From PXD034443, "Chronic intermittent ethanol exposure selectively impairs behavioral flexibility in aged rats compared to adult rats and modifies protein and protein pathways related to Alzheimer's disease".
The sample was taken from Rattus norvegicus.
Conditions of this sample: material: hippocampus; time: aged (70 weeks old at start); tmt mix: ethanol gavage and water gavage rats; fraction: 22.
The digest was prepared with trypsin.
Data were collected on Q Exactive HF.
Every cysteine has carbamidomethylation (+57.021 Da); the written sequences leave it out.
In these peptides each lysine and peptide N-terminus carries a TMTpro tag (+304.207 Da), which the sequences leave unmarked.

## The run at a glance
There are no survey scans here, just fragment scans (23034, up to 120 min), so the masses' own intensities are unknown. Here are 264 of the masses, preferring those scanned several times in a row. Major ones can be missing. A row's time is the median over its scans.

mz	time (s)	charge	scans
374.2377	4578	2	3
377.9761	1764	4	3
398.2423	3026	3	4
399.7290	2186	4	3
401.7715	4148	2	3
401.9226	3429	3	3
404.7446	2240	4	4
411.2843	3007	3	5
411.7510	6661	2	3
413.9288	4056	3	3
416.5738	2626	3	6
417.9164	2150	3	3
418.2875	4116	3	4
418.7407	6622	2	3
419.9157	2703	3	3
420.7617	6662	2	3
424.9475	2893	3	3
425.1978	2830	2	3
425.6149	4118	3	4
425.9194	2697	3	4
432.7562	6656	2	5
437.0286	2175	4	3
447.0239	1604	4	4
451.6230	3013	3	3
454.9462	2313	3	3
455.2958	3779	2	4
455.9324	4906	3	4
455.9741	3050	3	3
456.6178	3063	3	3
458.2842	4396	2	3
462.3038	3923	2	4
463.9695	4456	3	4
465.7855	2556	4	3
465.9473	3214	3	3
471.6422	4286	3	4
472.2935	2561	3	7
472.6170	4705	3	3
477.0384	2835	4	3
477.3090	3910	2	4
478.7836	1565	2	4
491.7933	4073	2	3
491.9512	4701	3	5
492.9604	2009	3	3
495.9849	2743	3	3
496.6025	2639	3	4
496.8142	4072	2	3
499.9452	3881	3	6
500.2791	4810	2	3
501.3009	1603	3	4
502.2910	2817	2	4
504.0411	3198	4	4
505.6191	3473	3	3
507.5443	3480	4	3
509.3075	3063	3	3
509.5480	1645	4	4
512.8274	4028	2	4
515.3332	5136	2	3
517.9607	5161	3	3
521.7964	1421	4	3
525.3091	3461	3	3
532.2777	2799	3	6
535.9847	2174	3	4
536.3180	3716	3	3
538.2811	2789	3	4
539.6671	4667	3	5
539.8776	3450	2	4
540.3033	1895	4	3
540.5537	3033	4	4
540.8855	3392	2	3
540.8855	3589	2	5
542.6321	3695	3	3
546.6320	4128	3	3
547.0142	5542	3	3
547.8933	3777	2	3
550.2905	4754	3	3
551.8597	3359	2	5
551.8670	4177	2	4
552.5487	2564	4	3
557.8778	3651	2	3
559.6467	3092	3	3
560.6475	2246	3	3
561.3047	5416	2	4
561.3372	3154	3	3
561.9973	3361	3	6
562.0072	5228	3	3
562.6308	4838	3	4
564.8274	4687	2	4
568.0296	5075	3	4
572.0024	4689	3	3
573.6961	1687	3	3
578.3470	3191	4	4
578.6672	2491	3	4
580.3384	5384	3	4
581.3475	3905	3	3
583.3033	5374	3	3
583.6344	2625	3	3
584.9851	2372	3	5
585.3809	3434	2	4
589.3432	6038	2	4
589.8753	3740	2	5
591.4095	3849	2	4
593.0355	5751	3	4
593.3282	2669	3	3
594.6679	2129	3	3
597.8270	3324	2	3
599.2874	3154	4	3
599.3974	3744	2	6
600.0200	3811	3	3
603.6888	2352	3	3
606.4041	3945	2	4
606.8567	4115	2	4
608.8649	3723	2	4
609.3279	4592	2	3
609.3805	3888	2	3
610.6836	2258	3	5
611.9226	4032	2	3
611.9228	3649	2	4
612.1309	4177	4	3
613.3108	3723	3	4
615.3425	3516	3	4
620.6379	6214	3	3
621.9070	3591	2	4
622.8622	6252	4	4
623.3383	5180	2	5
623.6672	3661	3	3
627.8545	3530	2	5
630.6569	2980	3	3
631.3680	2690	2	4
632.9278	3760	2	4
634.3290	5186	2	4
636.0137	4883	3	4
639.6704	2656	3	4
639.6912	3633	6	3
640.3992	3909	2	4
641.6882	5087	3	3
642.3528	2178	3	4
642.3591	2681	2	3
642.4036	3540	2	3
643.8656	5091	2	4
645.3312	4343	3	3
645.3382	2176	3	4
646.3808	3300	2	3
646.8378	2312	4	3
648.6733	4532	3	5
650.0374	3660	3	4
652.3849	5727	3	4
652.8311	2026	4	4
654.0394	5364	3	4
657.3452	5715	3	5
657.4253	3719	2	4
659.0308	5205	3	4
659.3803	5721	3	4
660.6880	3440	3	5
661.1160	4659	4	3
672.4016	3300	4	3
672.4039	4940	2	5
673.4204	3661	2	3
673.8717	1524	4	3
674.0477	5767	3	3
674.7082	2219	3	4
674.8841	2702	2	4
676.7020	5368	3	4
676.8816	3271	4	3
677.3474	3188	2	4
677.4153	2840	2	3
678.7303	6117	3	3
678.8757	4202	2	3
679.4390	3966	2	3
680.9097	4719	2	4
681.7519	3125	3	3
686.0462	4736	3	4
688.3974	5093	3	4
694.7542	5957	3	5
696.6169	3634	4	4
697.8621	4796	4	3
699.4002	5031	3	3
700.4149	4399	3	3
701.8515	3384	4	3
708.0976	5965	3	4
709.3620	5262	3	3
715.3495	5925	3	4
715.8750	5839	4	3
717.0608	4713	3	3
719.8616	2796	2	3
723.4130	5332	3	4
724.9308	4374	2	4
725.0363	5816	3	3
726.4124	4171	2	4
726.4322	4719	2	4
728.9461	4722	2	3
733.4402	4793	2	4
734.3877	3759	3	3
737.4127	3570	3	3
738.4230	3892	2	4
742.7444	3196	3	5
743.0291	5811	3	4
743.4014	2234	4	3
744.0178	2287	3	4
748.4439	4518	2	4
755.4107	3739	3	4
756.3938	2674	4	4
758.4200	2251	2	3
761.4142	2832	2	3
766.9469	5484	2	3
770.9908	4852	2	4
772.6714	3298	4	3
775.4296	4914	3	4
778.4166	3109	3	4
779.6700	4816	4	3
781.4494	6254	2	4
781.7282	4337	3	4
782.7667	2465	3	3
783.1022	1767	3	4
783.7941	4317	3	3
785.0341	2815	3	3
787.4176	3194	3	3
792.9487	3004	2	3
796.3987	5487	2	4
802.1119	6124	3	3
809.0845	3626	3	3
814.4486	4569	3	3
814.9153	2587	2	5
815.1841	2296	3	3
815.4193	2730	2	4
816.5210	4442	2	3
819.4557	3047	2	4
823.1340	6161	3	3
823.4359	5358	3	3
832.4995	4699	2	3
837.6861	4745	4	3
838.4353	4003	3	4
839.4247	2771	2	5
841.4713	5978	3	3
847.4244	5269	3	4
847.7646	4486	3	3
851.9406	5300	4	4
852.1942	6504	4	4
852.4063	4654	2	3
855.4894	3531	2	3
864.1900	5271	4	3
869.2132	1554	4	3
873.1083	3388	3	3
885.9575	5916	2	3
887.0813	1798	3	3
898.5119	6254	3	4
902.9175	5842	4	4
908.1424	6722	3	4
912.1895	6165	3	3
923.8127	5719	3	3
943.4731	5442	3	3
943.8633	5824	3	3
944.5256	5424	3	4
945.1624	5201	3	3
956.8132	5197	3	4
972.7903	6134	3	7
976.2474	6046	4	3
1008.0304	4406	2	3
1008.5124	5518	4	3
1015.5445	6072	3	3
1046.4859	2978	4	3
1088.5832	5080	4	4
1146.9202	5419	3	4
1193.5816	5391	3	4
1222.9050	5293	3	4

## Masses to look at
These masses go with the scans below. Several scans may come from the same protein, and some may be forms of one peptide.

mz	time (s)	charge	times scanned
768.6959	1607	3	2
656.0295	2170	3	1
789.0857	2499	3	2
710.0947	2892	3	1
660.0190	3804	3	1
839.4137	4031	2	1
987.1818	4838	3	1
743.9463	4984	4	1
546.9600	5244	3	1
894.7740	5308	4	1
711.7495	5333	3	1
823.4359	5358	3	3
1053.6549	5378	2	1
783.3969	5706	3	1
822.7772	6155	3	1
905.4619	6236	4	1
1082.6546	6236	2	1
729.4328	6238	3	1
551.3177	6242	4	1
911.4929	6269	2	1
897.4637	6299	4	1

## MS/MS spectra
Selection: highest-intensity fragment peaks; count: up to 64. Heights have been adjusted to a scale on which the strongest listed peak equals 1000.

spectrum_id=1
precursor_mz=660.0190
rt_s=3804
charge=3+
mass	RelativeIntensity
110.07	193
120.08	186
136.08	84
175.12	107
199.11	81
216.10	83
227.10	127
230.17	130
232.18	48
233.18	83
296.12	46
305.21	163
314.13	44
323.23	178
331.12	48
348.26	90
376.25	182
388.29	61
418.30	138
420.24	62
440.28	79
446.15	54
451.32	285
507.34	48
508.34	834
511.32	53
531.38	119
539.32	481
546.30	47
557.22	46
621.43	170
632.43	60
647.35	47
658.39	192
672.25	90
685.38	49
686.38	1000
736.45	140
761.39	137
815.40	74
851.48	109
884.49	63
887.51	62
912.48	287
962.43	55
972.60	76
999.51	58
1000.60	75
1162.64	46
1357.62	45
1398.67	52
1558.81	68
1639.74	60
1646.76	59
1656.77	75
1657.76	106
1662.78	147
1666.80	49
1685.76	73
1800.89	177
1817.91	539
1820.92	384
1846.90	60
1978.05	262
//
Best candidate: AYFPESQN[Deamidated]DIGK
Probability correct: 99%
Fragment matches: {"120.08": "immonium F", "136.08": "immonium Y", "199.11": "int PE-CO", "216.10": "int SQ", "227.10": "int PE", "296.12": "int PES-H2O", "305.21": "whole tag", "314.13": "int PES", "331.12": "int SQN[Deamidated]", "348.26": "a1", "376.25": "b1", "446.15": "int SQN[Deamidated]D", "451.32": "y1", "508.34": "y2", "511.32": "a2", "539.32": "b2", "557.22": "int PESQN[Deamidated]", "621.43": "y3", "658.39": "a3", "672.25": "int PESQN[Deamidated]D", "686.38": "b3", "736.45": "y4", "851.48": "y5", "884.49": "a5", "912.48": "b5", "999.51": "b6", "1357.62": "b9", "1978.05": "precursor"}

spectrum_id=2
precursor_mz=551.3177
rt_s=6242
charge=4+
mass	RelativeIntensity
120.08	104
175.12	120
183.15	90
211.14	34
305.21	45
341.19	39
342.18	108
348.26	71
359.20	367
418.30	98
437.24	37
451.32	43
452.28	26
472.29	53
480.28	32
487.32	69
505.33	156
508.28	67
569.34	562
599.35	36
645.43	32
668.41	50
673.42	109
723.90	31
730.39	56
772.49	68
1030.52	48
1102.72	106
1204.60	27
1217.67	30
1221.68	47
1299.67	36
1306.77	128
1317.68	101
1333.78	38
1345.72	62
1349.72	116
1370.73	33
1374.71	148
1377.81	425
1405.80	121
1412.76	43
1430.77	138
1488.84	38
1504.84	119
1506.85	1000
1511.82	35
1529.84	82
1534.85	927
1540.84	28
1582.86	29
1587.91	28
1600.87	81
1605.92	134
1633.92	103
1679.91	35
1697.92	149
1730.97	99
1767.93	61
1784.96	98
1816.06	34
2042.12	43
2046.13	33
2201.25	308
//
Best candidate: unknown

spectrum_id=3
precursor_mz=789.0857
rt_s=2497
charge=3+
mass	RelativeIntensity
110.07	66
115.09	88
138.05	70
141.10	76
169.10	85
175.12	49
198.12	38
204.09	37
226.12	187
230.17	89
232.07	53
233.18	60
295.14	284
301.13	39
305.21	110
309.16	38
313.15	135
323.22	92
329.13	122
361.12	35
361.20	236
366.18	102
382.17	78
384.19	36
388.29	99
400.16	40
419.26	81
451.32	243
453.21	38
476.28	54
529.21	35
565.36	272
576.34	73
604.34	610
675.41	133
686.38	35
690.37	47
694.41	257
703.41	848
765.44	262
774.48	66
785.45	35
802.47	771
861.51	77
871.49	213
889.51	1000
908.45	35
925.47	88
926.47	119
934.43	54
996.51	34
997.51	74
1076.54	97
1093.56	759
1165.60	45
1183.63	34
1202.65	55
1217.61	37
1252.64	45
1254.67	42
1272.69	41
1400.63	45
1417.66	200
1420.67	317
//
Best candidate: NGQVVSPQSAPACAENK
Probability correct: 99%
Fragment matches: {"141.10": "int AP-CO", "169.10": "int AP", "198.12": "int PQ-CO", "226.12": "int PQ", "232.07": "int AC", "295.14": "int SPQ-H2O", "305.21": "whole tag", "313.15": "int SPQ", "329.13": "int PAC", "361.12": "int CAE", "384.19": "int PQSA", "400.16": "int APAC", "419.26": "b1", "451.32": "y1", "476.28": "b2", "529.21": "int PACAE", "565.36": "y2", "576.34": "a3", "604.34": "b3", "686.38": "b4-NH3", "694.41": "y3", "703.41": "b4", "765.44": "y4", "774.48": "a5", "785.45": "b5-NH3", "802.47": "b5", "861.51": "a6", "871.49": "b6-H2O", "889.51": "b6", "908.45": "y5-NH3", "925.47": "y5", "996.51": "y6", "1076.54": "y7-NH3", "1093.56": "y7", "1183.63": "b9-H2O", "1254.67": "b10-H2O", "1272.69": "b10"}

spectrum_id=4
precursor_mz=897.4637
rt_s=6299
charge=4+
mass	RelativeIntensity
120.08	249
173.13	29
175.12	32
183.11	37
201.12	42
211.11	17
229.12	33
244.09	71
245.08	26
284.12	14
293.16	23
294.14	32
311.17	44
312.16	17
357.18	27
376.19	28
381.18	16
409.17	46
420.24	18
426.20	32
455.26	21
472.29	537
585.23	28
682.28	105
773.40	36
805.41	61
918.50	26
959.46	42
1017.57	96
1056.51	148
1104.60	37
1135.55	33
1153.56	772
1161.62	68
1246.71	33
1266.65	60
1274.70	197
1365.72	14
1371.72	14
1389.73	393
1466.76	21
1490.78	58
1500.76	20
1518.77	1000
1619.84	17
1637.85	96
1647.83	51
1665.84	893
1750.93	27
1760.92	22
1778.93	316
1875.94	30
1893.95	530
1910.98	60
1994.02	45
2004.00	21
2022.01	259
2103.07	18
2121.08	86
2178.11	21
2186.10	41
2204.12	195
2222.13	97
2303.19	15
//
Best candidate: DRNDLVSGIDEFLDQVTVLPPGEWDPSIR
Probability correct: 99%
Fragment matches: {"120.08": "immonium F", "173.13": "int VT-CO", "175.12": "y1", "183.11": "int VT-H2O", "201.12": "int VT", "229.12": "int DL", "244.09": "int DQ", "245.08": "int DE", "284.12": "int PGE", "357.18": "int LDQ", "376.19": "int FLD", "381.18": "int PPGE", "420.24": "b1", "455.26": "y4-NH3", "472.29": "y4", "585.23": "int PGEWD", "682.28": "int PPGEWD", "773.40": "y6", "805.41": "b4", "918.50": "b5", "959.46": "y8", "1017.57": "b6", "1056.51": "y9", "1104.60": "b7", "1135.55": "y10-H2O", "1153.56": "y10", "1161.62": "b8", "1246.71": "a9", "1266.65": "y11", "1274.70": "b9", "1365.72": "y12", "1371.72": "b10-H2O", "1389.73": "b10", "1466.76": "y13", "1490.78": "a11", "1500.76": "b24++", "1518.77": "b11", "1637.85": "a12", "1647.83": "b12-H2O", "1665.84": "b12", "1750.93": "a13", "1760.92": "b13-H2O", "1778.93": "b13", "1875.94": "b14-H2O", "1893.95": "b14", "1994.02": "a15", "2004.00": "b15-H2O", "2022.01": "b15", "2103.07": "b16-H2O", "2121.08": "b16", "2204.12": "b17-H2O", "2222.13": "b17", "2303.19": "b18-H2O"}

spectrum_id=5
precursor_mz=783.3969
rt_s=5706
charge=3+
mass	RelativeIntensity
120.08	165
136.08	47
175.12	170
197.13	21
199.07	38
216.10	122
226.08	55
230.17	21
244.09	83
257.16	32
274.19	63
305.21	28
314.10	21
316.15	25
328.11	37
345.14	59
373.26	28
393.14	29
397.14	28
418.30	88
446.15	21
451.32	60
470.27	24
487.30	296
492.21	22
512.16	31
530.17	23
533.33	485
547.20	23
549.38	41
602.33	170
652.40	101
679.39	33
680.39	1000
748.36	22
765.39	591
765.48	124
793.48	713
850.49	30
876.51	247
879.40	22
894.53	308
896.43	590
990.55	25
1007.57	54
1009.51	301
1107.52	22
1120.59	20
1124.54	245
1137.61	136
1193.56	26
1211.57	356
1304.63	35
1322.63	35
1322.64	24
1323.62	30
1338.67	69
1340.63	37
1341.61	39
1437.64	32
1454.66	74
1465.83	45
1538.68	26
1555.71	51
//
Best candidate: LDFITNESDLMYDNVVR
Probability correct: 99%
Fragment matches: {"120.08": "immonium F", "136.08": "immonium Y", "175.12": "y1", "216.10": "int TN", "226.08": "int NE-H2O", "244.09": "int NE", "257.16": "y2-NH3", "274.19": "y2", "305.21": "whole tag", "316.15": "int SDL", "345.14": "int TNE", "373.26": "y3", "393.14": "int YDN", "418.30": "b1", "446.15": "int NESD", "470.27": "y4-NH3", "487.30": "y4", "492.21": "int YDNV", "533.33": "b2", "602.33": "y5", "652.40": "a3", "680.39": "b3", "748.36": "y6-NH3", "765.39": "y6", "765.48": "a4", "793.48": "b4", "876.51": "b5-H2O", "879.40": "y7-NH3", "894.53": "b5", "896.43": "y7", "990.55": "b6-H2O", "1009.51": "y8", "1107.52": "y9-NH3", "1120.59": "b7-NH3", "1124.54": "y9", "1137.61": "b7", "1193.56": "y10-H2O", "1211.57": "y10", "1322.64": "b9-NH3", "1437.64": "y12-NH3", "1454.66": "y12", "1538.68": "y13-NH3", "1555.71": "y13"}

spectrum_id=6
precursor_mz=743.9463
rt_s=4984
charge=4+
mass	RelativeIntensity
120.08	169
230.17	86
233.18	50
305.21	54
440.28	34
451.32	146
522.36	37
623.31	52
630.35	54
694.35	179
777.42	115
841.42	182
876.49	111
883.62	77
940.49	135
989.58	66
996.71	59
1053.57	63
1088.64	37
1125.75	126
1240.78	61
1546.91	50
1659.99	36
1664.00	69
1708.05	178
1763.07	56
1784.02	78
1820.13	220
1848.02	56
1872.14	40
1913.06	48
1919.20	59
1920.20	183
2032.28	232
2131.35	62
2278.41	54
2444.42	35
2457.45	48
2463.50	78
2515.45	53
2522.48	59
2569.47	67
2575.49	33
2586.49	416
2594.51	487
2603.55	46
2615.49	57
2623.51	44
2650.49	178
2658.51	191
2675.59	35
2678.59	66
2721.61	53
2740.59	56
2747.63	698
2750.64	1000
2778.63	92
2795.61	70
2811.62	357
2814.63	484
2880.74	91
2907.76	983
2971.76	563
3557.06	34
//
Best candidate: unidentified

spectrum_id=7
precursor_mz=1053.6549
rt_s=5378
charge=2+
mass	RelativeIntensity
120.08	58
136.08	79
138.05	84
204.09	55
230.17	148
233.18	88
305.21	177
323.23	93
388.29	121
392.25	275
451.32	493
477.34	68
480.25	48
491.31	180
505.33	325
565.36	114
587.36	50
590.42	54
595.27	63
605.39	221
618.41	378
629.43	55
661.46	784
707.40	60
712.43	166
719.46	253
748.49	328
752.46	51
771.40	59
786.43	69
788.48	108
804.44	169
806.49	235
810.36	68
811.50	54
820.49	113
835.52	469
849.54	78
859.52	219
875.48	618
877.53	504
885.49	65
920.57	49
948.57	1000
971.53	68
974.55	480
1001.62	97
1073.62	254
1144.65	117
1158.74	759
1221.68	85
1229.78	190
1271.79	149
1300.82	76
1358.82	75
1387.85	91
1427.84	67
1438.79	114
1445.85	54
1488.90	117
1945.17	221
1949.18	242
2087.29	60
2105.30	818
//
Best candidate: SIITSAAPLISSPLK
Probability correct: 99%
Fragment matches: {"305.21": "whole tag", "392.25": "b1", "451.32": "y1", "477.34": "a2", "505.33": "b2", "590.42": "a3", "618.41": "b3", "661.46": "y3", "719.46": "b4", "748.49": "y4", "788.48": "b5-H2O", "806.49": "b5", "835.52": "y5", "849.54": "a6", "859.52": "b6-H2O", "877.53": "b6", "920.57": "a7", "948.57": "b7", "1158.74": "y8", "1229.78": "y9", "1271.79": "b10", "1300.82": "y10", "1358.82": "b11", "1387.85": "y11", "1427.84": "b12-H2O", "1445.85": "b12", "1488.90": "y12"}

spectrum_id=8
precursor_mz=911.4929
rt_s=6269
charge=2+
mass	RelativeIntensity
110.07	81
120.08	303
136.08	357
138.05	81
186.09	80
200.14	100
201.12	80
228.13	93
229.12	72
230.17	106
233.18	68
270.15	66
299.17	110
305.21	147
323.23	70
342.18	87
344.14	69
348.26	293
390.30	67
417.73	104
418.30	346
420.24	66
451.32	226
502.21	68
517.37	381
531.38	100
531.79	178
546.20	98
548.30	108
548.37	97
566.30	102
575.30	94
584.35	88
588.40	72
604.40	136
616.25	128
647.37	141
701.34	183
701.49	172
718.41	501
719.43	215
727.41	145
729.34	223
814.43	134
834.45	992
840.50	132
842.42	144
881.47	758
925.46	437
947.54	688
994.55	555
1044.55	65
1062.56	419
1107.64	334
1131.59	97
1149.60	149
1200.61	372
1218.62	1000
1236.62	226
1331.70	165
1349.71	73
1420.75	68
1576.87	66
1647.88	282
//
Best candidate: LVSDDLDSSLANLVG
Probability correct: 99%
Fragment matches: {"299.17": "int LAN", "305.21": "whole tag", "344.14": "int DDL", "390.30": "a1", "418.30": "b1", "517.37": "b2", "604.40": "b3", "719.43": "b4", "834.45": "b5", "947.54": "b6", "1044.55": "b7-H2O", "1062.56": "b7", "1131.59": "b8-H2O", "1149.60": "b8", "1218.62": "b9-H2O", "1236.62": "b9", "1331.70": "b10-H2O", "1349.71": "b10", "1420.75": "b11", "1647.88": "b13"}

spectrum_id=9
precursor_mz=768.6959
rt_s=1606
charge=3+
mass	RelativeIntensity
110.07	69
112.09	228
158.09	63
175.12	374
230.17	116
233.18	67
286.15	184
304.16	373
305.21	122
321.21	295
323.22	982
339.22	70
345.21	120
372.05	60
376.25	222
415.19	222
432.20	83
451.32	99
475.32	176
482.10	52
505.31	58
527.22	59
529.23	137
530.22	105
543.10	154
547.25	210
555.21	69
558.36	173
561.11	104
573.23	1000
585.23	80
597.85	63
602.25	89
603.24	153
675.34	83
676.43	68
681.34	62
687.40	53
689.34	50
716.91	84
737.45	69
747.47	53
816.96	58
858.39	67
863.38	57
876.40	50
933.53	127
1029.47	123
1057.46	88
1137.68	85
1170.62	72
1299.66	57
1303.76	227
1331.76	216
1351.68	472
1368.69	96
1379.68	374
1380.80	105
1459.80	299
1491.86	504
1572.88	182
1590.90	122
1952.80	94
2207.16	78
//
Best candidate: no peptide assigned

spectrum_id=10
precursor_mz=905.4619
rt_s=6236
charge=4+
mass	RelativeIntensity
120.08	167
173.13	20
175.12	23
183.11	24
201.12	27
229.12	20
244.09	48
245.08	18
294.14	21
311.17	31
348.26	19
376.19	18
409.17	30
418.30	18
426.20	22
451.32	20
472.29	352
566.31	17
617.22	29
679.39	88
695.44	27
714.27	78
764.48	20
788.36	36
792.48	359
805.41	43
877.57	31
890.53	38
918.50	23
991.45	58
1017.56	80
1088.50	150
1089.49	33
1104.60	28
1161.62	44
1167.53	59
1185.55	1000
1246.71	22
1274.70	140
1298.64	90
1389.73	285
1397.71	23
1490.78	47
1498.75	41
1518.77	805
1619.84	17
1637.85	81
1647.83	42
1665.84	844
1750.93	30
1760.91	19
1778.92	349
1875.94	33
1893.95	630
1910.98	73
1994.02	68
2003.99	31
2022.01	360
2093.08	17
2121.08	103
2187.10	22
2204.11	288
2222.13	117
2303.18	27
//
Against scan 4, the neutral mass is about 31.99 Da heavier. Recurring here: scan 4's b12, b13, b14, b15, b16, b17, y1 and y4. Moved by the same mass: that scan's y8 to 991.45, y9 to 1088.50, y10 to 1185.55, y11 to 1298.64, y12 to 1397.71.
Best candidate: DRNDLVSGIDEFLDQVTVLPPGEW[Dioxidation]DPSIR
Probability correct: 85%
Fragment matches: {"120.08": "immonium F", "173.13": "int VT-CO", "175.12": "y1", "183.11": "int VT-H2O", "201.12": "int VT", "229.12": "int DL", "244.09": "int DQ", "245.08": "int DE", "376.19": "int FLD", "472.29": "y4", "617.22": "int PGEW[Dioxidation]D", "714.27": "int PPGEW[Dioxidation]D", "788.36": "y6-NH3", "805.41": "b4", "918.50": "b5", "991.45": "y8", "1017.56": "b6", "1088.50": "y9", "1104.60": "b7", "1161.62": "b8", "1167.53": "y10-H2O", "1185.55": "y10", "1246.71": "a9", "1274.70": "b9", "1298.64": "y11", "1389.73": "b10", "1397.71": "y12", "1490.78": "a11", "1498.75": "y13", "1518.77": "b11", "1637.85": "a12", "1647.83": "b12-H2O", "1665.84": "b12", "1750.93": "a13", "1760.91": "b13-H2O", "1778.92": "b13", "1875.94": "b14-H2O", "1893.95": "b14", "1994.02": "a15", "2003.99": "b15-H2O", "2022.01": "b15", "2093.08": "a16", "2121.08": "b16", "2204.11": "b17-H2O", "2222.13": "b17", "2303.18": "b18-H2O"}

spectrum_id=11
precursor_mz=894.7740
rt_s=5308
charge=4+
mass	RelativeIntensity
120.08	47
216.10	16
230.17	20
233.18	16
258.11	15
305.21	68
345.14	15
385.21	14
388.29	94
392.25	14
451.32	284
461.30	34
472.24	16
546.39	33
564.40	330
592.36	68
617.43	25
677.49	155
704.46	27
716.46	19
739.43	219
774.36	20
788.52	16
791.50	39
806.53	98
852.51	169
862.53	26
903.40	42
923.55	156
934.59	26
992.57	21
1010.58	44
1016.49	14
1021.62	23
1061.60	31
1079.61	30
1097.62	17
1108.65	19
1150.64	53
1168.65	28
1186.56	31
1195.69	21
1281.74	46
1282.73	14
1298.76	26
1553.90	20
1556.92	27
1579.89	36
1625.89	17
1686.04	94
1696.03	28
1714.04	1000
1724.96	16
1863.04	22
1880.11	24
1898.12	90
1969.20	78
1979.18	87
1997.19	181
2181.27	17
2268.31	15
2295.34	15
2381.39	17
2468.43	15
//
Best candidate: SSLFLASSALKPSVPSSLSSSQEILK
Probability correct: 99%
Fragment matches: {"120.08": "immonium F", "216.10": "int SQ", "258.11": "int QE", "305.21": "whole tag", "345.14": "int SQE", "385.21": "int PSSL", "392.25": "b1", "451.32": "y1", "472.24": "int PSSLS", "546.39": "y2-H2O", "564.40": "y2", "592.36": "b3", "617.43": "int ALK", "677.49": "y3", "704.46": "int SALK", "716.46": "int KPSV", "739.43": "b4", "788.52": "y4-H2O", "806.53": "y4", "852.51": "b5", "923.55": "b6", "934.59": "y5", "992.57": "b7-H2O", "1010.58": "b7", "1021.62": "y6", "1079.61": "b8-H2O", "1097.62": "b8", "1108.65": "y7", "1150.64": "b9-H2O", "1168.65": "b9", "1195.69": "y8", "1281.74": "b10", "1579.89": "y12", "1686.04": "a11", "1696.03": "b11-H2O", "1714.04": "b11", "1863.04": "y15", "1880.11": "b13-H2O", "1898.12": "b13", "1969.20": "a14", "1979.18": "b14-H2O", "1997.19": "b14", "2181.27": "b16", "2268.31": "b17", "2295.34": "y16", "2381.39": "b18", "2468.43": "b19"}

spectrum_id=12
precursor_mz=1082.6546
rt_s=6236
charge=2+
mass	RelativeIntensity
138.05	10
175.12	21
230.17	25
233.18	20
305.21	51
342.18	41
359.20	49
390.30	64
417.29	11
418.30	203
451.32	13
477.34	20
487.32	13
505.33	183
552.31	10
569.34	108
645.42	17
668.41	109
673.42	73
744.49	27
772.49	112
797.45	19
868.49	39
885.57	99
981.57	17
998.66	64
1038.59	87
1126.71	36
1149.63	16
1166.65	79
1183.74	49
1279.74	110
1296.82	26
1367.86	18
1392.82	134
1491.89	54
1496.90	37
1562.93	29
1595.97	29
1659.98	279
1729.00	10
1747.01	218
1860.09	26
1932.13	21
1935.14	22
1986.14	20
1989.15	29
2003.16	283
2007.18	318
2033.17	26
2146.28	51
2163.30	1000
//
Best candidate: LSPAVLLQGLAEVPIPSR
Probability correct: 99%
Fragment matches: {"175.12": "y1", "305.21": "whole tag", "342.18": "y3-NH3", "359.20": "y3", "390.30": "a1", "418.30": "b1", "477.34": "a2", "487.32": "b2-H2O", "505.33": "b2", "552.31": "y5-NH3", "569.34": "y5", "645.42": "a4", "668.41": "y6", "673.42": "b4", "744.49": "a5", "772.49": "b5", "797.45": "y7", "868.49": "y8", "885.57": "b6", "981.57": "y9", "998.66": "b7", "1038.59": "y10", "1126.71": "b8", "1149.63": "y11-NH3", "1166.65": "y11", "1183.74": "b9", "1279.74": "y12", "1296.82": "b10", "1367.86": "b11", "1392.82": "y13", "1491.89": "y14", "1496.90": "b12", "1562.93": "y15", "1595.97": "b13", "1659.98": "y16", "1729.00": "y17-H2O", "1747.01": "y17"}

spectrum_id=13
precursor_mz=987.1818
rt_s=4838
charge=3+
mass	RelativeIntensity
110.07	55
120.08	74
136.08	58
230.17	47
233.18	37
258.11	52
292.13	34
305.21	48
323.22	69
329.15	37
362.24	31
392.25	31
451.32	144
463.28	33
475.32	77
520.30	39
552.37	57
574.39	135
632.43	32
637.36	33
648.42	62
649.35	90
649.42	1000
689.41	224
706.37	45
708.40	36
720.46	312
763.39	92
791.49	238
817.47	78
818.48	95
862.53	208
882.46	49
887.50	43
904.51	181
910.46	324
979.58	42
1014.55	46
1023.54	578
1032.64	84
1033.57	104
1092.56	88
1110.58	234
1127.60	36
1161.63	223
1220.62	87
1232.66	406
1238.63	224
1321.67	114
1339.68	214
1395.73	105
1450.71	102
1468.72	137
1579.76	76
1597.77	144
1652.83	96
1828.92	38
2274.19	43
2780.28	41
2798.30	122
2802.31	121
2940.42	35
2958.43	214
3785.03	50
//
Best candidate: SQEGGFLSQTEECGLGLAAAPTK
Probability correct: 99%
Fragment matches: {"120.08": "immonium F", "258.11": "int QE", "305.21": "whole tag", "392.25": "b1", "451.32": "y1", "520.30": "b2", "552.37": "y2", "649.35": "b3", "649.42": "y3", "706.37": "b4", "720.46": "y4", "763.39": "b5", "791.49": "y5", "862.53": "y6", "882.46": "a6", "910.46": "b6", "1023.54": "b7", "1032.64": "y8", "1092.56": "b8-H2O", "1110.58": "b8", "1220.62": "y21++", "1238.63": "b9", "1321.67": "b10-H2O", "1339.68": "b10", "1450.71": "b11-H2O", "1468.72": "b11", "1579.76": "b12-H2O", "1597.77": "b12"}

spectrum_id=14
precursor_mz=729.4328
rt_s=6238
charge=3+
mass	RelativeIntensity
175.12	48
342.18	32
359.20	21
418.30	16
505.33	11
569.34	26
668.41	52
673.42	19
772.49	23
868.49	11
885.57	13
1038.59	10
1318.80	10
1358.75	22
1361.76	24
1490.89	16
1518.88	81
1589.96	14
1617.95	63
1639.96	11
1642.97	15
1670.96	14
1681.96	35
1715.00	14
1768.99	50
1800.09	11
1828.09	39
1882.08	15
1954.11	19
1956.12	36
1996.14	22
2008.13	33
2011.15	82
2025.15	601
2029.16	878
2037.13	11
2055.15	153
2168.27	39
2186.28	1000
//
Best candidate: no confident match

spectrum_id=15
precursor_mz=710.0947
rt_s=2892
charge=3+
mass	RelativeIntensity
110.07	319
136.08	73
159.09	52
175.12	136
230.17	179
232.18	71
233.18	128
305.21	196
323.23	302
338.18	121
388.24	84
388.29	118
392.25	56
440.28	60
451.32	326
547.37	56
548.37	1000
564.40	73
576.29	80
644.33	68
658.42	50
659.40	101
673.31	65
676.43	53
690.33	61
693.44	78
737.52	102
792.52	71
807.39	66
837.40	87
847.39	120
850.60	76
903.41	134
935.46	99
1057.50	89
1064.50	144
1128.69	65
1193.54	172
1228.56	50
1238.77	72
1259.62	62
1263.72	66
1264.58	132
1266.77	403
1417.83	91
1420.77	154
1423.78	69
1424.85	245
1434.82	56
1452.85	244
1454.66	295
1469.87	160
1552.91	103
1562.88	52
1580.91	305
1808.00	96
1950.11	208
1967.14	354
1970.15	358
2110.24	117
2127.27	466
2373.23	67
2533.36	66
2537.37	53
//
Best candidate: KLTGGSNWQPK
Probability correct: 99%
Fragment matches: {"159.09": "immonium W", "305.21": "whole tag", "451.32": "y1", "548.37": "y2", "658.42": "y3-H2O", "659.40": "y3-NH3", "676.43": "y3", "737.52": "b1", "850.60": "b2", "1238.77": "a7", "1266.77": "b7", "1424.85": "a8", "1434.82": "b8-H2O", "1452.85": "b8", "1552.91": "a9", "1562.88": "b9-H2O", "1580.91": "b9"}

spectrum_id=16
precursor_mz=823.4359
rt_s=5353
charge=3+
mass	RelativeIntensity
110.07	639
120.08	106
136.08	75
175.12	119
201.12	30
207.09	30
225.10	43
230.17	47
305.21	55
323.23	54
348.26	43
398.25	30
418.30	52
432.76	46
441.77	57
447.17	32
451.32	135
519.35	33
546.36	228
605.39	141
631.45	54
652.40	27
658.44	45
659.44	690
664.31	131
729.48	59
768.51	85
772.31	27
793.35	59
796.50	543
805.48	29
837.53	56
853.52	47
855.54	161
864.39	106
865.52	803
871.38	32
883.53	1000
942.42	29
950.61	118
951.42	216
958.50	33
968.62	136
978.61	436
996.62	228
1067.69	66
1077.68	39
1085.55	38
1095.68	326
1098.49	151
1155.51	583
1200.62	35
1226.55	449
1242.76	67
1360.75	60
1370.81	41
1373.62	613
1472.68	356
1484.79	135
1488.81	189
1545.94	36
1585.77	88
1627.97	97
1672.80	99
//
Best candidate: LGALHSIVFAGFSAESLCER
Probability correct: 99%
Fragment matches: {"110.07": "immonium H", "120.08": "immonium F", "175.12": "y1", "201.12": "int SI", "207.09": "int HS-H2O", "225.10": "int HS", "305.21": "whole tag", "418.30": "b1", "447.17": "y3-NH3", "546.36": "b3", "631.45": "a4", "659.44": "b4", "664.31": "y5", "768.51": "a5", "793.35": "y6", "796.50": "b5", "855.54": "a6", "864.39": "y7", "865.52": "b6-H2O", "883.53": "b6", "951.42": "y8", "968.62": "a7", "978.61": "b7-H2O", "996.62": "b7", "1067.69": "a8", "1077.68": "b8-H2O", "1095.68": "b8", "1098.49": "y9", "1155.51": "y10", "1226.55": "y11", "1242.76": "b9", "1370.81": "b11", "1373.62": "y12", "1472.68": "y13", "1585.77": "y14", "1672.80": "y15"}

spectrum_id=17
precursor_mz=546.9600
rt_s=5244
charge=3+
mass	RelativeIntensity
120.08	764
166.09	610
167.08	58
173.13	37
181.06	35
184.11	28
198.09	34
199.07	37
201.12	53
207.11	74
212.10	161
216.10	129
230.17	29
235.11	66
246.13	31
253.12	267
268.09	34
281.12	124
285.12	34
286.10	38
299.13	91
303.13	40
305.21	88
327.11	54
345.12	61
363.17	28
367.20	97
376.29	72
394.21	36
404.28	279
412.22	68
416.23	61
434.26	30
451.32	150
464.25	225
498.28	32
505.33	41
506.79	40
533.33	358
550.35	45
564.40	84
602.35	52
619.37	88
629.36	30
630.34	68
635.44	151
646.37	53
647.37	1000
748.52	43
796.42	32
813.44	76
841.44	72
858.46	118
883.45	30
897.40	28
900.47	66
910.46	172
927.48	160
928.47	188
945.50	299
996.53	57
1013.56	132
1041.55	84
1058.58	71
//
Best candidate: VENPNSLISQSF
Probability correct: 99%
Fragment matches: {"120.08": "immonium F", "166.09": "y1", "173.13": "int SL-CO", "184.11": "int NP-CO", "198.09": "int SQ-H2O", "201.12": "int SL", "212.10": "int NP", "216.10": "int SQ", "235.11": "y2-H2O", "253.12": "y2", "281.12": "int PNS-H2O", "285.12": "int SQS-H2O", "299.13": "int PNS", "303.13": "int SQS", "305.21": "whole tag", "363.17": "y3-H2O", "376.29": "a1", "404.28": "b1", "412.22": "int PNSL", "505.33": "a2", "533.33": "b2", "619.37": "a3", "629.36": "b3-H2O", "630.34": "b3-NH3", "647.37": "b3", "841.44": "b5-NH3", "858.46": "b5", "927.48": "b6-H2O", "928.47": "b6-NH3", "945.50": "b6", "1041.55": "b7-NH3", "1058.58": "b7"}

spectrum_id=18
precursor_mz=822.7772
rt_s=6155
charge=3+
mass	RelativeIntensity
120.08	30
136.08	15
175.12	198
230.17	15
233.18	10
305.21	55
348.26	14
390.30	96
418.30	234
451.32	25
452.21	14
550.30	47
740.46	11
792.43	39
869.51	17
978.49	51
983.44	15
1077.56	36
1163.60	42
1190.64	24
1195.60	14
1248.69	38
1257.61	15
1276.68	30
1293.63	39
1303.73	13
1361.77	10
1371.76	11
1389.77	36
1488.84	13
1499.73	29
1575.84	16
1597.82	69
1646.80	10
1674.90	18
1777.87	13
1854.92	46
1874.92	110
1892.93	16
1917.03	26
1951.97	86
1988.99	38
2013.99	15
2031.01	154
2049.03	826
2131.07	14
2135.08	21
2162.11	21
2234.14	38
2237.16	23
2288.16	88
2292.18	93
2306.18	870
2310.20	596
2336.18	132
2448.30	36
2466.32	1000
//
Best candidate: IPPGAEASNILVGELEFLDR plus a sodium ion in place of a proton (+21.982 Da), site not determined
Probability correct: 90%
Fragment matches: {"120.08": "immonium F", "175.12": "y1", "305.21": "whole tag", "390.30": "a1", "418.30": "b1", "550.30": "y4", "740.46": "b5", "792.43": "y6", "978.49": "y8", "1077.56": "y9", "1163.60": "b9", "1190.64": "y10", "1248.69": "a10", "1276.68": "b10", "1303.73": "y11", "1361.77": "a11", "1371.76": "b11-H2O", "1389.77": "b11", "1488.84": "b12", "1575.84": "y14", "1674.90": "b14", "1854.92": "y17", "1917.03": "b16", "1951.97": "y18", "2031.01": "y19-H2O", "2049.03": "y19", "2466.32": "precursor"}

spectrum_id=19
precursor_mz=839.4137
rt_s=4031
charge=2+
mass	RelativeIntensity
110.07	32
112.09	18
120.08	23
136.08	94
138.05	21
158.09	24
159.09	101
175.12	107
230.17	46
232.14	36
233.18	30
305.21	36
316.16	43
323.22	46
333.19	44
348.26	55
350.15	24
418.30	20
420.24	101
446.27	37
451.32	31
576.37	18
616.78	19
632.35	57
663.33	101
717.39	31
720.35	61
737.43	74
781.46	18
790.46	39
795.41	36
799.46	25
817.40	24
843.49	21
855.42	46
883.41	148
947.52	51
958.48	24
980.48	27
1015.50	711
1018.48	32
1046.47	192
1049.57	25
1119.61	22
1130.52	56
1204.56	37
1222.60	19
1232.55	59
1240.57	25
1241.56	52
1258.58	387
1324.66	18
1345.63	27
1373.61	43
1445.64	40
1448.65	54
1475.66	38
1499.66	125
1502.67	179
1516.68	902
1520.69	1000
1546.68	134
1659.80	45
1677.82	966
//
Best candidate: DQDGYYWITGR
Probability correct: 99%
Fragment matches: {"112.09": "immonium R-NH3", "136.08": "immonium Y", "158.09": "y1-NH3", "159.09": "immonium W", "175.12": "y1", "232.14": "y2", "305.21": "whole tag", "316.16": "y3-NH3", "333.19": "y3", "420.24": "b1", "446.27": "y4", "632.35": "y5", "663.33": "b3", "720.35": "b4", "795.41": "y6", "855.42": "a5", "883.41": "b5", "958.48": "y7", "1015.50": "y8", "1018.48": "a6", "1046.47": "b6", "1130.52": "y9", "1204.56": "a7", "1232.55": "b7", "1240.57": "y10-H2O", "1241.56": "y10-NH3", "1258.58": "y10", "1345.63": "b8", "1677.82": "precursor"}
Further peaks fit a co-eluting peptide: RGTGGVDTAATGSVFDISNLDR [z=3] - y6 717.39, b7 947.52, b9 1119.61, y11 1222.60

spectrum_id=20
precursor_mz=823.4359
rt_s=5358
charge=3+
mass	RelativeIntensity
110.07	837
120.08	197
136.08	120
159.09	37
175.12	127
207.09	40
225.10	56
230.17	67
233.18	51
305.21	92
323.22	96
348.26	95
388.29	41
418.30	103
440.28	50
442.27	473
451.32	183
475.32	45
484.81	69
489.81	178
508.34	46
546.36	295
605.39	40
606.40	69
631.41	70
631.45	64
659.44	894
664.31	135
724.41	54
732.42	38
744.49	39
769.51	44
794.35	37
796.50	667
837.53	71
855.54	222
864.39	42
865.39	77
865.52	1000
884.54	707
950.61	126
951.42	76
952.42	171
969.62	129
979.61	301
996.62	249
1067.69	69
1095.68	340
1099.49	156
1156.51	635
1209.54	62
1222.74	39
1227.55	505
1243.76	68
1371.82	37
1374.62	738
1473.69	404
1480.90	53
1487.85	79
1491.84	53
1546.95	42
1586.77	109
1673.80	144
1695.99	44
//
The same precursor as scan 16 and at about the same time. Shared peaks include scan 16's b4, b5, b7, b8, y1, y5, y7 and y8.
Best candidate: LGALHSIVFAGFSAESLCER
Probability correct: 99%
Fragment matches: {"110.07": "immonium H", "120.08": "immonium F", "175.12": "y1", "207.09": "int HS-H2O", "225.10": "int HS", "305.21": "whole tag", "418.30": "b1", "442.27": "b6++", "475.32": "b2", "489.81": "b7-H2O++", "546.36": "b3", "631.45": "a4", "659.44": "b4", "664.31": "y5", "796.50": "b5", "864.39": "y7", "865.52": "b6-H2O", "951.42": "y8", "996.62": "b7", "1067.69": "a8", "1095.68": "b8"}

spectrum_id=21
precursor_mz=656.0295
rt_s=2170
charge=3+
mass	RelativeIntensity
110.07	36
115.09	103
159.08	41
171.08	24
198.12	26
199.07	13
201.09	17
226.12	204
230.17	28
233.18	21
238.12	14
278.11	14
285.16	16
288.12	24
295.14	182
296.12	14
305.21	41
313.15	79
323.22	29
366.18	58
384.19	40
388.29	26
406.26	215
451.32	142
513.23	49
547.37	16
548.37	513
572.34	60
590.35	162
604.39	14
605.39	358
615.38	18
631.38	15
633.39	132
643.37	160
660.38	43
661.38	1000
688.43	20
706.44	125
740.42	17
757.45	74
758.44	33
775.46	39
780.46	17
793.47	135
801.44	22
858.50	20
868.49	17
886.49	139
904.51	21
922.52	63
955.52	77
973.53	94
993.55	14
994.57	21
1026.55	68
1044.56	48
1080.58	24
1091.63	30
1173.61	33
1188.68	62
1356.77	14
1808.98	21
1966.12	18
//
Best candidate: TPSAPQSAESTGPK
Probability correct: 99%
Fragment matches: {"159.08": "int SA", "198.12": "int PQ-CO", "201.09": "int AE", "226.12": "int PQ", "288.12": "int SAE", "295.14": "int PQS-H2O", "305.21": "whole tag", "313.15": "int PQS", "384.19": "int SAPQ", "406.26": "b1", "451.32": "y1", "513.23": "int PQSAE", "548.37": "y2", "572.34": "b3-H2O", "590.35": "b3", "605.39": "y3", "633.39": "a4", "643.37": "b4-H2O", "661.38": "b4", "688.43": "y4-H2O", "706.44": "y4", "740.42": "b5-H2O", "758.44": "b5", "775.46": "y5-H2O", "793.47": "y5", "858.50": "a6", "868.49": "b6-H2O", "886.49": "b6", "904.51": "y6-H2O", "922.52": "y6", "955.52": "b7-H2O", "973.53": "b7", "993.55": "y7", "1026.55": "b8-H2O", "1044.56": "b8", "1080.58": "y8", "1173.61": "b9"}

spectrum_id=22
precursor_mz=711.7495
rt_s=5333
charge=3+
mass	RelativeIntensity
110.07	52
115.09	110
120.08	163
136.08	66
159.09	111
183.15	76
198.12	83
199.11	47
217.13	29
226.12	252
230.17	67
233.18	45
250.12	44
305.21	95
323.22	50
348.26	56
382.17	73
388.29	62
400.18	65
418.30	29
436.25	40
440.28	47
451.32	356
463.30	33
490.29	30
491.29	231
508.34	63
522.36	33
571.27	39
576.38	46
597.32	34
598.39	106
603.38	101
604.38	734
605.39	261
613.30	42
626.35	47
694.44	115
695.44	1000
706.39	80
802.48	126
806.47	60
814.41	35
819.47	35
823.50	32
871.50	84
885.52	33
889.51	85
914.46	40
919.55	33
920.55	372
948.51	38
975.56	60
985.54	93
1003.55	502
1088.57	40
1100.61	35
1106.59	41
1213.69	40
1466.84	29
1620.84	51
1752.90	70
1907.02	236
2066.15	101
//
Best candidate: WIPTSNPLPQPFK
Probability correct: 99%
Fragment matches: {"120.08": "immonium F", "159.09": "immonium W", "198.12": "int PQ-CO", "199.11": "int PT", "226.12": "int PQ", "305.21": "whole tag", "400.18": "int PTSN", "436.25": "int PLPQ", "451.32": "y1", "463.30": "a1", "491.29": "b1", "576.38": "a2", "598.39": "y2", "604.38": "b2", "695.44": "y3", "802.48": "b4", "806.47": "y4-NH3", "823.50": "y4", "871.50": "b5-H2O", "889.51": "b5", "920.55": "y5", "975.56": "a6", "985.54": "b6-H2O", "1003.55": "b6", "1100.61": "b7", "1213.69": "b8"}

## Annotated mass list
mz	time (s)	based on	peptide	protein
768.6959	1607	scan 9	no label	-
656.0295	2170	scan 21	TPSAPQSAESTGPK	Ank3
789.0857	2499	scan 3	NGQVVSPQSAPACAENK	Slc4a10
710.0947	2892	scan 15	KLTGGSNWQPK	Picalm
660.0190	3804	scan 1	AYFPESQN[Deamidated]DIGK	Ank3
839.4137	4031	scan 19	DQDGYYWITGR	Acss2
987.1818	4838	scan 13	SQEGGFLSQTEECGLGLAAAPTK	Panx2
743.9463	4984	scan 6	no label	-
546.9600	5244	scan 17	VENPNSLISQSF	Ank3
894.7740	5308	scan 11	SSLFLASSALKPSVPSSLSSSQEILK	Ank3
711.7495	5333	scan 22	WIPTSNPLPQPFK	Panx2
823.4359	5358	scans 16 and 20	LGALHSIVFAGFSAESLCER	Acss2
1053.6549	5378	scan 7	SIITSAAPLISSPLK	Ank3
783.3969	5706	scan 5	LDFITNESDLMYDNVVR	Panx2
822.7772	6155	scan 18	IPPGAEASNILVGELEFLDR + a sodium ion in place of a proton (+21.982 Da) (site open)	Slc4a10
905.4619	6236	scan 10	DRNDLVSGIDEFLDQVTVLPPGEW[Dioxidation]DPSIR	Slc4a10
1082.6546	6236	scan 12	LSPAVLLQGLAEVPIPSR	Slc4a10
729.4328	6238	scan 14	no label	-
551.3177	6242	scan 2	no label	-
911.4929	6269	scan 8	LVSDDLDSSLANLVG	Picalm
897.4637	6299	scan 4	DRNDLVSGIDEFLDQVTVLPPGEWDPSIR	Slc4a10

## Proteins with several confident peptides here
- Scans 1, 7, 11, 17 and 21: 5 peptides of Ankyrin-3 (Ank3, O70511). These scans cover residues 1661-1675, 1878-1903, 2128-2141, 2370-2381 and 2511-2522 of its 2622 residues.
- Scans 3, 4, 10, 12 and 18: 4 peptides of Sodium-driven chloride bicarbonate exchanger (Slc4a10, Q80ZA5). These scans cover residues 255-271, 324-343, 351-368 and 408-436 of its 1117 residues.
- Scans 5, 13 and 22: 3 peptides of Pannexin-2 (Panx2, P60571). These scans cover residues 365-381, 433-445 and 541-563 of its 674 residues.
- Scans 8 and 15: 2 peptides of Phosphatidylinositol-binding clathrin assembly protein (Picalm, O55012). These scans cover residues 523-537 and 559-569 of its 640 residues.
- Scans 16, 19 and 20: 2 peptides of Propionate--CoA ligase (Acss2, A0A8I6GJ11). These scans cover residues 197-216 and 584-594 of its 728 residues.